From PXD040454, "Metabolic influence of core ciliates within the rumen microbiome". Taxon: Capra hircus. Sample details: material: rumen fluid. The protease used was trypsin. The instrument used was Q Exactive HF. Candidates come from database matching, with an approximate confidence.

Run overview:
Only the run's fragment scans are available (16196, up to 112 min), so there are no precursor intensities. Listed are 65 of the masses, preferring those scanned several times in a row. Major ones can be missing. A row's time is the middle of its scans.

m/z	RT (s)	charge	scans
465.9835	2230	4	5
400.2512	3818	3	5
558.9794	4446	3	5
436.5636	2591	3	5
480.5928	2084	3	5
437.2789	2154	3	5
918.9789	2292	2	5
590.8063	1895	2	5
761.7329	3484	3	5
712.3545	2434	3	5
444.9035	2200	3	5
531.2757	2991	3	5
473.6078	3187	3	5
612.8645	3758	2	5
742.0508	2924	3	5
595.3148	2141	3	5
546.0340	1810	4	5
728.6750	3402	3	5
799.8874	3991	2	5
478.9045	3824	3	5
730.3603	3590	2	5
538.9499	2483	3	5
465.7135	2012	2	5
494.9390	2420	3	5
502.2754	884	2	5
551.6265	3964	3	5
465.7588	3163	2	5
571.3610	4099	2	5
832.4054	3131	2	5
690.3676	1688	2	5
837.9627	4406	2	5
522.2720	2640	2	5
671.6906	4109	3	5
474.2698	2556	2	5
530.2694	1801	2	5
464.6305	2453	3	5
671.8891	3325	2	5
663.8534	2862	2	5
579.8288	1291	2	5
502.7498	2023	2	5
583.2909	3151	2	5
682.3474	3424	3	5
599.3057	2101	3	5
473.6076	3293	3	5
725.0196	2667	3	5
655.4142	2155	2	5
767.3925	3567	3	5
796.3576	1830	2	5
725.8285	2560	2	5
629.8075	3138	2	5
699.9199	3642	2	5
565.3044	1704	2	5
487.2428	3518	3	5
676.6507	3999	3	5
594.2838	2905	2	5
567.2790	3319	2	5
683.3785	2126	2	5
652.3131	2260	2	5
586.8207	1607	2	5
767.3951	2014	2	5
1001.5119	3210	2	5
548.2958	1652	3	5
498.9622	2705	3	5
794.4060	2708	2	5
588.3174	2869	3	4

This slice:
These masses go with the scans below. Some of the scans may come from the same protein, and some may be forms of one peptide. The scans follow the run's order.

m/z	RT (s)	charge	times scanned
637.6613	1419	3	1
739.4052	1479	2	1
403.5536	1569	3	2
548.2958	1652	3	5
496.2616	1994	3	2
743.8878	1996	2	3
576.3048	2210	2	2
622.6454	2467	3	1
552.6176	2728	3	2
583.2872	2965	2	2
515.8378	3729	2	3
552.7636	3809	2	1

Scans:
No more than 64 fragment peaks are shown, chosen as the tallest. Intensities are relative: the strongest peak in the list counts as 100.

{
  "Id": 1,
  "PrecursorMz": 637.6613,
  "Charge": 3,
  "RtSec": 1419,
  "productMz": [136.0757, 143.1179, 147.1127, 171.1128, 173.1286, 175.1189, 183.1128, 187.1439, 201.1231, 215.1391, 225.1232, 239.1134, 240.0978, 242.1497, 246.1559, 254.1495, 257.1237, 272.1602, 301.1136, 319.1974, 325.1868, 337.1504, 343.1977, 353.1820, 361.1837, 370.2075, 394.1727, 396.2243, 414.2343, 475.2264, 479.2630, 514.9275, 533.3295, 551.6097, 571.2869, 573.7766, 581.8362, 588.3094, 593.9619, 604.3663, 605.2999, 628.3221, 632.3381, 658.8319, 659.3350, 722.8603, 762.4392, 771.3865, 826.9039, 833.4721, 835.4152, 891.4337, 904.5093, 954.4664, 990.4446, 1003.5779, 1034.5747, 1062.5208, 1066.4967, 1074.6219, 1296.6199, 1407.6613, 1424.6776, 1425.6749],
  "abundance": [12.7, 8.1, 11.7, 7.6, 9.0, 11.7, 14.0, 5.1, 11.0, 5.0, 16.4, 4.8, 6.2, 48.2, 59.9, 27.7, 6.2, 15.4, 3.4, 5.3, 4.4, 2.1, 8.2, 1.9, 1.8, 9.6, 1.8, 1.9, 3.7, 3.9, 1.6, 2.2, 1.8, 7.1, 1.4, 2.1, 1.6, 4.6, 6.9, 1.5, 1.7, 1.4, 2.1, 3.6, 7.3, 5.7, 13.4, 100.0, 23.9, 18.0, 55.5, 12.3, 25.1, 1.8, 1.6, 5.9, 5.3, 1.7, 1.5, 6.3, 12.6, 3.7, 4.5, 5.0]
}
Peptide call: IQQPQGLRDDTAINDAR
Conf.: 99%
Source protein: Vitelline membrane outer layer protein 1 homolog (A0A8C2SDM4)
Annotated peaks: 771.3865 y14 2+, 246.1559 y2, 835.4152 y15 2+, 242.1497 b2, 826.9039 y15-NH3 2+, 225.1232 b2-NH3, 175.1189 y1, 370.2075 b3, 143.1179 internal GL-CO, 171.1128 internal GL, 257.1237 internal QQ, 722.8603 y13 2+, 588.3094 y5, 475.2264 y4, 658.8319 y12 2+, 301.1136 internal NDA, 573.7766 y10 2+, 396.2243 internal PQGL, 353.1820 b3-NH3, 361.1837 y3, 990.4446 y9, 571.2869 y5-NH3

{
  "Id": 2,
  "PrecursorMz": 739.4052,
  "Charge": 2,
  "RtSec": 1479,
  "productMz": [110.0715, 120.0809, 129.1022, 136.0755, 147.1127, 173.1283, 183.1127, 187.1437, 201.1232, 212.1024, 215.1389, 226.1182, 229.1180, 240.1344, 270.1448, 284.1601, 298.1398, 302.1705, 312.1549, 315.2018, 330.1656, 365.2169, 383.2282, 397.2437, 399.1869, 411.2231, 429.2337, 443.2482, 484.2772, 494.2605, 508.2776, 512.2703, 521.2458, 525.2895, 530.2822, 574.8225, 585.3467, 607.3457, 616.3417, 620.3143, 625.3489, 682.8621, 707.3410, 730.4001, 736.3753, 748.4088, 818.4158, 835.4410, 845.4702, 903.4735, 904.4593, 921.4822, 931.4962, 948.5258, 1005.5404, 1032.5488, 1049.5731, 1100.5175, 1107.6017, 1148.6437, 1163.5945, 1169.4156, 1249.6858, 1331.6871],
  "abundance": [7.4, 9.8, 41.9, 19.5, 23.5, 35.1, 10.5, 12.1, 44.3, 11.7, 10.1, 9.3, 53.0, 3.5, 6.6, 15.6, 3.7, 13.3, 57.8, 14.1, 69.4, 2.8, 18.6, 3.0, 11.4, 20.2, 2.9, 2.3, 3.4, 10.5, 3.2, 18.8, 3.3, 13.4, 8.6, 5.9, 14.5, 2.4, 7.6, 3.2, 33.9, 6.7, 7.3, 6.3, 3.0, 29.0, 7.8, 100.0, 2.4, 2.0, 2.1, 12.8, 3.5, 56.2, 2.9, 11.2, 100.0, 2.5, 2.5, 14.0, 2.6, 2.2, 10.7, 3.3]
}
Peptide call: EVTISLSGLGAFAGR
Conf.: 85%
Source protein: Ig-like domain-containing protein (A0A8C2SJP3)
Annotated peaks: 835.4410 y9, 330.1656 b3, 312.1549 b3-H2O, 948.5258 y10, 229.1180 b2, 201.1232 a2, 625.3489 y13 2+, 748.4088 y8, 512.2703 b5-H2O, 1148.6437 y12, 302.1705 a3, 187.1437 internal TI-CO, 1249.6858 y13, 215.1389 internal TI, 120.0809 imm. F, 530.2822 b5, 818.4158 y9-NH3, 616.3417 y13-H2O 2+, 730.4001 b7, 574.8225 y12 2+, 931.4962 y10-NH3, 443.2482 b4

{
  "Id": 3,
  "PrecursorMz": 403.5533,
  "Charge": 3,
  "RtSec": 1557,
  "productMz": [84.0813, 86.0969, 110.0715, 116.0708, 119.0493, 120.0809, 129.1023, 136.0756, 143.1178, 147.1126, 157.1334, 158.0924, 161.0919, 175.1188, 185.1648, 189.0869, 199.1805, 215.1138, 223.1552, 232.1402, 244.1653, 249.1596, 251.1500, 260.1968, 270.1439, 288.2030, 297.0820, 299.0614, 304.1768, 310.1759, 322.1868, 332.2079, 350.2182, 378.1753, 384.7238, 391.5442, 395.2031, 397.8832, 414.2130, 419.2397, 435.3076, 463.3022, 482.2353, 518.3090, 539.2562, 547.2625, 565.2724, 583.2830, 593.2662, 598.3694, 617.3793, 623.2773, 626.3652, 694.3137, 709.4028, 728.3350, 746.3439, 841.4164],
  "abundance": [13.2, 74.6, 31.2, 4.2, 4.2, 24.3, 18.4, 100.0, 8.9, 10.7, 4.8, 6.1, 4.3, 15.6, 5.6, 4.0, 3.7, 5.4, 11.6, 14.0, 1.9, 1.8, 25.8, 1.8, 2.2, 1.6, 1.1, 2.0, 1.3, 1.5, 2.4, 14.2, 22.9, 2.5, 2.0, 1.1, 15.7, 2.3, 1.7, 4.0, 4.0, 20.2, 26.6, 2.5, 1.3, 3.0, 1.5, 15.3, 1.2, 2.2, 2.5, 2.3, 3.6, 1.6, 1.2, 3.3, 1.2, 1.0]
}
Peptide call: HLVIYTSYGR
Conf.: 99%
Source protein: Jacalin-type lectin domain-containing protein (LOC102189536, A0A452FG04)
Annotated peaks: 136.0756 imm. Y, 86.0969 imm. L/I, 110.0715 imm. H, 482.2353 y4, 251.1500 b2, 350.2182 b3, 463.3022 b4, 395.2031 y3, 175.1188 y1, 583.2830 y5, 332.2079 b3-H2O, 232.1402 y2, 223.1552 a2, 158.0924 y1-NH3, 215.1138 y2-NH3, 161.0919 internal TS-CO, 189.0869 internal TS, 435.3076 a4, 626.3652 b5, 728.3350 y6-H2O, 378.1753 y3-NH3, 598.3694 a5, 565.2724 y5-H2O, 746.3439 y6, 709.4028 b6-H2O, 841.4164 y7-H2O

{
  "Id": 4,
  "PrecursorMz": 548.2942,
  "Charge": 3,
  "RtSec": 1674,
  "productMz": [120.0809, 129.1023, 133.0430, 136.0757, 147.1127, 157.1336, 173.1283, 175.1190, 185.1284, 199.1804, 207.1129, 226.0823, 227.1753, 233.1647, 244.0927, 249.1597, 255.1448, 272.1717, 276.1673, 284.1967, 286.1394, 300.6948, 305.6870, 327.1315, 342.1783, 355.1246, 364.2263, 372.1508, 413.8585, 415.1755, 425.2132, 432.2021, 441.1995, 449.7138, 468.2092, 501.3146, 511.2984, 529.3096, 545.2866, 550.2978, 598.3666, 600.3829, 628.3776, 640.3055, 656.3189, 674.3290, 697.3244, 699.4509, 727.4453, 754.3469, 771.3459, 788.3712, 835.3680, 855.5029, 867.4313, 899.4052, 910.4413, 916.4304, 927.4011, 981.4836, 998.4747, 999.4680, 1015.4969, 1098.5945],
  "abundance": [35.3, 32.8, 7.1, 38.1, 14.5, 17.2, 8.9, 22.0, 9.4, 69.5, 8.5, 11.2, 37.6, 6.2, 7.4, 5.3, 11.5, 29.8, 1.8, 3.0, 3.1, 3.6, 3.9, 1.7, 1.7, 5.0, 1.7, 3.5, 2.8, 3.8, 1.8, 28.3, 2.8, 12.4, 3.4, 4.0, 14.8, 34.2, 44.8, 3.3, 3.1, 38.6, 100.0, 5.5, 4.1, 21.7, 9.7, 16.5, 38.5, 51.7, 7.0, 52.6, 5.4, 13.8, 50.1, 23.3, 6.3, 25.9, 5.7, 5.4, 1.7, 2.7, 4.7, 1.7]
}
Peptide call: RVVSSVVQNELC(+57.02)PR
Conf.: 99%
Source protein: BPI fold containing family A member 2 (BPIFA2, A0A452ELD7)
Annotated peaks: 628.3776 b6, 788.3712 y6, 545.2866 y4, 600.3829 a6, 727.4453 b7, 120.0809 b2-NH3 2+, 529.3096 b5, 272.1717 y2, 432.2021 y3, 916.4304 y7, 899.4052 y7-NH3, 175.1190 y1, 674.3290 y5, 699.4509 a7, 511.2984 b5-H2O, 855.5029 b8, 449.7138 y7-H2O 2+, 255.1448 y2-NH3, 226.0823 internal NE-H2O, 244.0927 internal NE, 133.0430 imm. C(cam), 771.3459 y6-NH3, 1015.4969 y8, 656.3189 y5-H2O, 501.3146 a5, 305.6870 b6-H2O 2+, 415.1755 y3-NH3, 372.1508 internal QNE, 342.1783 internal VQN, 998.4747 y8-NH3, 364.2263 b7 2+, 1098.5945 b10

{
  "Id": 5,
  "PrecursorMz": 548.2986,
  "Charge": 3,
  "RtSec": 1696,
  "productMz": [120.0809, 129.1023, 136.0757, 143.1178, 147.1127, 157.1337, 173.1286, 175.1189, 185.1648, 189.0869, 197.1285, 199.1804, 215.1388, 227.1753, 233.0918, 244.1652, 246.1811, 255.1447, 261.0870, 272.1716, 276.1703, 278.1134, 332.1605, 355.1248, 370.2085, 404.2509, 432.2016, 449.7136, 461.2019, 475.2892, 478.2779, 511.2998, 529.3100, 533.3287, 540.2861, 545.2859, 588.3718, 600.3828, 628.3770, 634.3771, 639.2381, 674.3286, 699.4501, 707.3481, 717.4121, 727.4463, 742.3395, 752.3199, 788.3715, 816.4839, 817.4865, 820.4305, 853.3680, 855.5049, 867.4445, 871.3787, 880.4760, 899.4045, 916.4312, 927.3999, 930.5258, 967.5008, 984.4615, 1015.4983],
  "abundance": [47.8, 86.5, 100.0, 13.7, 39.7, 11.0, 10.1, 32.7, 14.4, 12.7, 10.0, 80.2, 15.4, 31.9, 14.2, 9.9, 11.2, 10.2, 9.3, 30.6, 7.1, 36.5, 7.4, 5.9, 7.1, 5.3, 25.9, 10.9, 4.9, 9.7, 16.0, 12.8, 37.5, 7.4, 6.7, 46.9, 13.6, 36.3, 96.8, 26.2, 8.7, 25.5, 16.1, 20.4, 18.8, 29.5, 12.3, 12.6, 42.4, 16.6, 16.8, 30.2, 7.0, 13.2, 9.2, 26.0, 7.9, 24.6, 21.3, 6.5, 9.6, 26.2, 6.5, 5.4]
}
Same precursor as scan 4 and at about the same time. The peaks in common include that scan's y1, y2, y3, y4, y5, y6, y7 and y8.
Peptide call: RVVSSVVQNELC(+57.02)PR
Conf.: 90%
Source protein: BPI fold containing family A member 2 (BPIFA2, A0A452ELD7)
Annotated peaks: 628.3770 b6, 120.0809 b2-NH3 2+, 545.2859 y4, 788.3715 y6, 529.3100 b5, 600.3828 a6, 175.1189 y1, 272.1716 y2, 727.4463 b7, 432.2016 y3, 674.3286 y5, 899.4045 y7-NH3, 916.4312 y7, 699.4501 a7, 855.5049 b8, 511.2998 b5-H2O, 449.7136 y7-H2O 2+, 255.1447 y2-NH3, 1015.4983 y8

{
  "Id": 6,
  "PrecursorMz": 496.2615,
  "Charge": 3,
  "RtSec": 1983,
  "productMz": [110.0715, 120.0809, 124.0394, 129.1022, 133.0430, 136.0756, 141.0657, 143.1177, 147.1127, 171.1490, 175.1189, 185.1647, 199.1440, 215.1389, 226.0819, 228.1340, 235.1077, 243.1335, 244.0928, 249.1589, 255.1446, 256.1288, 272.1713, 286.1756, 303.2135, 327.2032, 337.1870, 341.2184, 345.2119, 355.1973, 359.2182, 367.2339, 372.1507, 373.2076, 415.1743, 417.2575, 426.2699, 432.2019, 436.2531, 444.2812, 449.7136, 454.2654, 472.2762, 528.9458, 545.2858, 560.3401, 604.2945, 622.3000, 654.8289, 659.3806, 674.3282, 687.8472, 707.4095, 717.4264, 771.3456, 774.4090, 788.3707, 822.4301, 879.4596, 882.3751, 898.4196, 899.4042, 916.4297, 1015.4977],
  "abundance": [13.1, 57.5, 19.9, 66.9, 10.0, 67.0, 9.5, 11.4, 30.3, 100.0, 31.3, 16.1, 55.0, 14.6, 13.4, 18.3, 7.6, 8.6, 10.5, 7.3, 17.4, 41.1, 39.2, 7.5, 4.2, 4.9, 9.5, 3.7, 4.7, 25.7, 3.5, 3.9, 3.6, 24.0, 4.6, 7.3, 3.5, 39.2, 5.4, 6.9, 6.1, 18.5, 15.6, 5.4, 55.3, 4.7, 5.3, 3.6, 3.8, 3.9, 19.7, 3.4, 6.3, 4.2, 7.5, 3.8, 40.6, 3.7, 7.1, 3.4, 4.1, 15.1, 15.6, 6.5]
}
Against scan 4, this peptide measures about 156.10 Da lighter. Shared peaks include scan 4's y1, y2, y3, y4, y5, y6, y7 and y8. Moved by the same mass: that scan's b5 to 373.2076 (b4 here), b6 to 472.2762 (b5 here).
Peptide call: VVSSVVQNELC(+57.02)PR
Conf.: 99%
Source protein: BPI fold containing family A member 2 (BPIFA2, A0A452ELD7)
Annotated peaks: 171.1490 a2, 545.2858 y4, 199.1440 b2, 788.3707 y6, 272.1713 y2, 432.2019 y3, 175.1189 y1, 355.1973 b4-H2O, 373.2076 b4, 674.3282 y5, 454.2654 b5-H2O, 228.1340 internal VQ, 255.1446 y2-NH3, 472.2762 b5, 916.4297 y7, 899.4042 y7-NH3, 215.1389 internal EL-CO, 226.0819 internal NE-H2O, 244.0928 internal NE, 133.0430 imm. C(cam), 243.1335 internal EL, 771.3456 y6-NH3, 286.1756 b3, 444.2812 a5, 1015.4977 y8, 449.7136 y7-H2O 2+, 327.2032 internal VVQ, 345.2119 a4, 415.1743 y3-NH3, 898.4196 y7-H2O, 372.1507 internal QNE

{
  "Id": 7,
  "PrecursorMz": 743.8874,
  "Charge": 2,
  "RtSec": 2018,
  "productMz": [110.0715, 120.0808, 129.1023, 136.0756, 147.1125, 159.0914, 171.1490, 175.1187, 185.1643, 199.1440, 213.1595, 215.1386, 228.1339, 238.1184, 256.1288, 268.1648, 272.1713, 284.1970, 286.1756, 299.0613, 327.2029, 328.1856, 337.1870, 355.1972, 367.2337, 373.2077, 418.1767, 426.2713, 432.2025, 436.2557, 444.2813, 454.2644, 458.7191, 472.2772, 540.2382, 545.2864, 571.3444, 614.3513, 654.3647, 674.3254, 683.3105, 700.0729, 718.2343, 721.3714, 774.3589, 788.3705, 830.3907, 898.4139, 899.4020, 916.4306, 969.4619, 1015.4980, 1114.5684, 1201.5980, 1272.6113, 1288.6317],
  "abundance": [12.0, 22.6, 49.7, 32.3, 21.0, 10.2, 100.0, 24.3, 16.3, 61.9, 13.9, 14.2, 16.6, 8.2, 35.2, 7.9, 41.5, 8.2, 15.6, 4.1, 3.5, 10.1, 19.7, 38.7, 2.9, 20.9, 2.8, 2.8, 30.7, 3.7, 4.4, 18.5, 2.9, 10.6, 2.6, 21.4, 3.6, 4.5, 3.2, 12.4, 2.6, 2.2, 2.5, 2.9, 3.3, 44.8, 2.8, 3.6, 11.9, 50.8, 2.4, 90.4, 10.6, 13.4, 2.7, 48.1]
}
The same neutral mass as scan 6, in a different charge state. The peaks in common include scan 6's y1, y2, y3, y4, y5, y6, y7 and y8.
Peptide call: VVSSVVQNELC(+57.02)PR
Conf.: 99%
Source protein: BPI fold containing family A member 2 (BPIFA2, A0A452ELD7)
Annotated peaks: 171.1490 a2, 1015.4980 y8, 199.1440 b2, 916.4306 y7, 1288.6317 y11, 788.3705 y6, 272.1713 y2, 355.1972 b4-H2O, 432.2025 y3, 175.1187 y1, 545.2864 y4, 373.2077 b4, 454.2644 b5-H2O, 228.1339 internal VQ, 286.1756 b3, 1201.5980 y10, 674.3254 y5, 899.4020 y7-NH3, 472.2772 b5, 1114.5684 y9, 268.1648 b3-H2O, 444.2813 a5, 898.4139 y7-H2O, 571.3444 b6, 327.2029 internal VVQ, 458.7191 y7 2+

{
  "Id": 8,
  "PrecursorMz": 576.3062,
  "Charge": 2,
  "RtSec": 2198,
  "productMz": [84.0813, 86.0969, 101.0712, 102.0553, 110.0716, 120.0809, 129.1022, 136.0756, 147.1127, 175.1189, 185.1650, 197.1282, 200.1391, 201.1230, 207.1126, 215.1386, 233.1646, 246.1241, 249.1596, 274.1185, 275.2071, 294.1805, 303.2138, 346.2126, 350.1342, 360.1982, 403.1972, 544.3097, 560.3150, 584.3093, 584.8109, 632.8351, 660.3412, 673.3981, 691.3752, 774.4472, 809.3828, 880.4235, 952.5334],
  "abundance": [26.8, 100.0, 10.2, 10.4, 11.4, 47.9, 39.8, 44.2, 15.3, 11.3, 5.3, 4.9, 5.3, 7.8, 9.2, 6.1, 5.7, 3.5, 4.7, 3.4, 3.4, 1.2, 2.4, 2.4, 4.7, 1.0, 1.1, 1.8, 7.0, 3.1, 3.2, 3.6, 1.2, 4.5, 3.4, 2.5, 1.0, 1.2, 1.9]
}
Peptide call: VDYTLSIANR
Conf.: 99%
Source protein: Serpin domain-containing protein (A0A8C2PME4)
Annotated peaks: 86.0969 imm. L/I, 136.0756 imm. Y, 175.1189 y1, 201.1230 internal LS, 560.3150 y5, 215.1386 internal TL, 197.1282 internal TL-H2O, 673.3981 y6, 774.4472 y7, 360.1982 y3

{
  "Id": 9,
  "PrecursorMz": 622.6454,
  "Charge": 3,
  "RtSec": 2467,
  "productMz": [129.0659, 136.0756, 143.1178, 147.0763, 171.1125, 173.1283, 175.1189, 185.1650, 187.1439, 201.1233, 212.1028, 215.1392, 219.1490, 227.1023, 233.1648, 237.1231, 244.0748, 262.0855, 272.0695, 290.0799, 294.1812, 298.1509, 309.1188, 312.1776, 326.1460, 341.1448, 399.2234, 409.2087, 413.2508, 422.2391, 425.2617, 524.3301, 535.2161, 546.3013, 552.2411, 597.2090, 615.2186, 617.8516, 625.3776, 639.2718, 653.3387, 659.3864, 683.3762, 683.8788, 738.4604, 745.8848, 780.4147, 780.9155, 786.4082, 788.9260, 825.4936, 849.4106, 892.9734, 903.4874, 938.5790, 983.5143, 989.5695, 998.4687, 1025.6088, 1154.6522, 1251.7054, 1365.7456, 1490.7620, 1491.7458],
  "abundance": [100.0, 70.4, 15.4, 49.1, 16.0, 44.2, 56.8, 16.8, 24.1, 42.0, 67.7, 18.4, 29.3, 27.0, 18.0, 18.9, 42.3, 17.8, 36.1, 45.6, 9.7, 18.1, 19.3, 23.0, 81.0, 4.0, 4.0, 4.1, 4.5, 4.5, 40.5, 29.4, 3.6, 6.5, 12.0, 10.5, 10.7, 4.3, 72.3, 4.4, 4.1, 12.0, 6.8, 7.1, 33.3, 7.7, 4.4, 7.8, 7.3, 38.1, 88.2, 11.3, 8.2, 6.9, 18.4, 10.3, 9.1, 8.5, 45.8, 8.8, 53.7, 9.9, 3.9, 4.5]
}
Peptide call: EC(+57.02)PNNPESISLTVLHR
Conf.: 99%
Source protein: BPI fold containing family A member 2 (BPIFA2, A0A452ELD7)
Annotated peaks: 825.4936 y7, 326.1460 internal PNN, 625.3776 y5, 212.1028 internal PN, 175.1189 y1, 1251.7054 y11, 1025.6088 y9, 290.0799 b2, 173.1283 internal SI-CO, 201.1233 internal SI, 425.2617 y3, 788.9260 y14 2+, 272.0695 b2-H2O, 738.4604 y6, 524.3301 y4, 227.1023 internal PE, 187.1439 internal LT-CO, 312.1776 y2, 215.1392 internal LT, 938.5790 y8, 262.0855 a2, 552.2411 internal PNNPE, 615.2186 b5, 597.2090 b5-H2O, 1365.7456 y12, 1154.6522 y10, 780.9155 y14-NH3 2+ iso1, 683.8788 y12 2+ iso1, 683.3762 y12 2+, 413.2508 y7 2+, 780.4147 y14-NH3 2+, 639.2718 internal PNNPES, 341.1448 internal NPE

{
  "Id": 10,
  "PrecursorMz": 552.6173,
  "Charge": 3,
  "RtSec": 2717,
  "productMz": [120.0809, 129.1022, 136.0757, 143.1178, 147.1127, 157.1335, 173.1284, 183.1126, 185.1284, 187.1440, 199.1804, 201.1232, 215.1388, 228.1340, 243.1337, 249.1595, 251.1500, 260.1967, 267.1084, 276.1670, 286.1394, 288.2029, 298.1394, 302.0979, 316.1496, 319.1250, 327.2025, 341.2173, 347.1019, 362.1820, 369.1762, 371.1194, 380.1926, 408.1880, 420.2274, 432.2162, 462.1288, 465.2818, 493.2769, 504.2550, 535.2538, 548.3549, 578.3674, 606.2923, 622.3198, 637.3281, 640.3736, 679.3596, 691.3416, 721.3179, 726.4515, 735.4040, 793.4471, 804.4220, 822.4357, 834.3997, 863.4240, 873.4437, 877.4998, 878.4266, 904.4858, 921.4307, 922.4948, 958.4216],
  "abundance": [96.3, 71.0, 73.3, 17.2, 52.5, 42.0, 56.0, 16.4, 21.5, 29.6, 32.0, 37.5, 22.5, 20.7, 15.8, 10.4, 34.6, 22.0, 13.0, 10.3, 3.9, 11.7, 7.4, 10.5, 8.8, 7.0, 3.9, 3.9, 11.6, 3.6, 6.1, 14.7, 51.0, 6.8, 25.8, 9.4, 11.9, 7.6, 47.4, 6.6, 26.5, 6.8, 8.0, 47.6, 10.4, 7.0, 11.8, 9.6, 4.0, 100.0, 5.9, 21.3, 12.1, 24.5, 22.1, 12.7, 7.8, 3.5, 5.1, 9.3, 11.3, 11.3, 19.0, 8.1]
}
Peptide call: IHELLESLDADC(+57.02)IK
Conf.: 99%
Source protein: BPI fold containing family A member 2 (BPIFA2, A0A452ELD7)
Annotated peaks: 721.3179 y6, 129.1022 y1-H2O, 147.1127 y1, 380.1926 b3, 606.2923 y5, 493.2769 b4, 251.1500 b2, 535.2538 y4, 420.2274 y3, 804.4220 b7-H2O, 822.4357 b7, 260.1967 y2, 735.4040 b6, 834.3997 y7, 462.1288 internal DADC(+57.02), 347.1019 internal ADC(+57.02), 921.4307 y8, 302.0979 internal DAD, 316.1496 internal SLD, 465.2818 a4, 298.1394 internal SLD-H2O, 362.1820 b3-H2O

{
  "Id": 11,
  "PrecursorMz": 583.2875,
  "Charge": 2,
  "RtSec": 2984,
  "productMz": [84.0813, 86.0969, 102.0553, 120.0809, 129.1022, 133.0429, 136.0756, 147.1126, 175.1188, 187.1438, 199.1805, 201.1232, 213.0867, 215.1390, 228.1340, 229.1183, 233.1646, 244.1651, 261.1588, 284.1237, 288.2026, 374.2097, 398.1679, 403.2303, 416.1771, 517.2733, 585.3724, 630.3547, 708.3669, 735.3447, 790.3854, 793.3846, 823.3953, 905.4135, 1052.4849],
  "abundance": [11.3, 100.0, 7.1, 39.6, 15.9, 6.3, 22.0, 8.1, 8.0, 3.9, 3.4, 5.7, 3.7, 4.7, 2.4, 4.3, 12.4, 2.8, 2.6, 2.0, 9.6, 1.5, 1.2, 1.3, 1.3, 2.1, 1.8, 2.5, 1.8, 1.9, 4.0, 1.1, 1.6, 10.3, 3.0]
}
Peptide call: no peptide assigned

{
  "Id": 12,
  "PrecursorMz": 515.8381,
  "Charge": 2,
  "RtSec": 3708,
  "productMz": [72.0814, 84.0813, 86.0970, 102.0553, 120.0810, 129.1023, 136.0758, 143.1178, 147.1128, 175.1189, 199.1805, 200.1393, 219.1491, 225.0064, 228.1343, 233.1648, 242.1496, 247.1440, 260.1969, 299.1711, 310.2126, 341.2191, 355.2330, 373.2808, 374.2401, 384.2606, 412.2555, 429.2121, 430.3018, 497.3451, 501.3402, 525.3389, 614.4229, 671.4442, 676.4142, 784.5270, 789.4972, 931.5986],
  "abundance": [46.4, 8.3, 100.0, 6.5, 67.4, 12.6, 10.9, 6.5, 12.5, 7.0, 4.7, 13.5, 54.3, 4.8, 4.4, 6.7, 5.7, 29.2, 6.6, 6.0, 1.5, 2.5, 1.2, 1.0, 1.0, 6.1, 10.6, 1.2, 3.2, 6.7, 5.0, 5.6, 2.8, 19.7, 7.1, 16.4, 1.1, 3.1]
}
Peptide call: VFIGIAGIIK
Conf.: 99%
Source protein: Jacalin-type lectin domain-containing protein (LOC102189536, A0A452FG04)
Annotated peaks: 86.0970 imm. L/I, 120.0810 imm. F, 219.1491 a2, 72.0814 imm. V, 247.1440 b2, 671.4442 y7, 784.5270 y8, 129.1023 y1-H2O, 147.1128 y1, 84.0813 imm. K-NH3, 260.1969 y2, 299.1711 internal GIAG, 242.1496 internal GIA, 501.3402 y5, 430.3018 y4, 931.5986 y9, 614.4229 y6, 355.2330 internal IGIA, 373.2808 y3

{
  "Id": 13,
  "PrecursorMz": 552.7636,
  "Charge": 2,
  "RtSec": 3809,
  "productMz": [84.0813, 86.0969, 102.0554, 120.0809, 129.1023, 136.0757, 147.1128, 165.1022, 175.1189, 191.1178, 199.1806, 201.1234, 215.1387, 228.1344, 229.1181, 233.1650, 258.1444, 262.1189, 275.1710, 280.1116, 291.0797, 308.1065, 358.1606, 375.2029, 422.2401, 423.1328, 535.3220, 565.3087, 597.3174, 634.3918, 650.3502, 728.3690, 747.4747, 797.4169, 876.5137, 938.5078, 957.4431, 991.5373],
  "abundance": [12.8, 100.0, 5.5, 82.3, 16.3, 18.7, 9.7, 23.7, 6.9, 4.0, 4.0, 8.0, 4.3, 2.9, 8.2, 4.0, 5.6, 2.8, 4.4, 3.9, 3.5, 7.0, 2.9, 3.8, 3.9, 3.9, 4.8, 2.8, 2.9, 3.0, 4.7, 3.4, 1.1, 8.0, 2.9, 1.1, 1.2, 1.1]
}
Peptide call: FC(+57.02)FDLFQK
Conf.: 99%
Source protein: Serpin domain-containing protein (A0A8C2PME4)
Annotated peaks: 86.0969 imm. L/I, 120.0809 imm. F, 129.1023 y1-H2O, 84.0813 imm. K-NH3, 147.1128 y1, 229.1181 internal DL, 201.1234 internal DL-CO, 797.4169 y6, 308.1065 b2, 258.1444 y2-NH3, 535.3220 y4, 650.3502 y5, 275.1710 y2, 423.1328 internal C(+57.02)FD, 280.1116 a2, 422.2401 y3, 957.4431 y7

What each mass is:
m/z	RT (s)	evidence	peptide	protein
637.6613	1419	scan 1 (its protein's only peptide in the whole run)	IQQPQGLRDDTAINDAR	Vitelline membrane outer layer protein 1 homolog (A0A8C2SDM4) (rests on one peptide)
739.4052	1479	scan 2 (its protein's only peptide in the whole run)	EVTISLSGLGAFAGR	Ig-like domain-containing protein (A0A8C2SJP3) (rests on one peptide)
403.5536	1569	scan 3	HLVIYTSYGR	Jacalin-type lectin domain-containing protein (A0A452FG04)
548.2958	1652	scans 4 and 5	RVVSSVVQNELC(+57.02)PR	BPIFA2
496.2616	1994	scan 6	VVSSVVQNELC(+57.02)PR	BPIFA2
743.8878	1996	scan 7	VVSSVVQNELC(+57.02)PR	BPIFA2
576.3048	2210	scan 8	VDYTLSIANR	Serpin domain-containing protein (A0A8C2PME4)
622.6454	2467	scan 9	EC(+57.02)PNNPESISLTVLHR	BPIFA2
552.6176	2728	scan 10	IHELLESLDADC(+57.02)IK	BPIFA2
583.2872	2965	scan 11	not assigned	-
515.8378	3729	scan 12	VFIGIAGIIK	Jacalin-type lectin domain-containing protein (A0A452FG04)
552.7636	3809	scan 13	FC(+57.02)FDLFQK	Serpin domain-containing protein (A0A8C2PME4)

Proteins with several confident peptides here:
- Scans 3 and 12: 2 peptides of Jacalin-type lectin domain-containing protein (LOC102189536, A0A452FG04). These scans cover residues 146-155 and 200-209 of its 268 residues.
- Scans 4, 5, 6, 7, 9 and 10: 4 peptides of BPI fold containing family A member 2 (BPIFA2, A0A452ELD7). These scans cover residues 165-180 and 198-225 of its 259 residues.
- Scans 8 and 13: 2 peptides of Serpin domain-containing protein (A0A8C2PME4). These scans cover residues 82-89 and 199-208 of its 567 residues.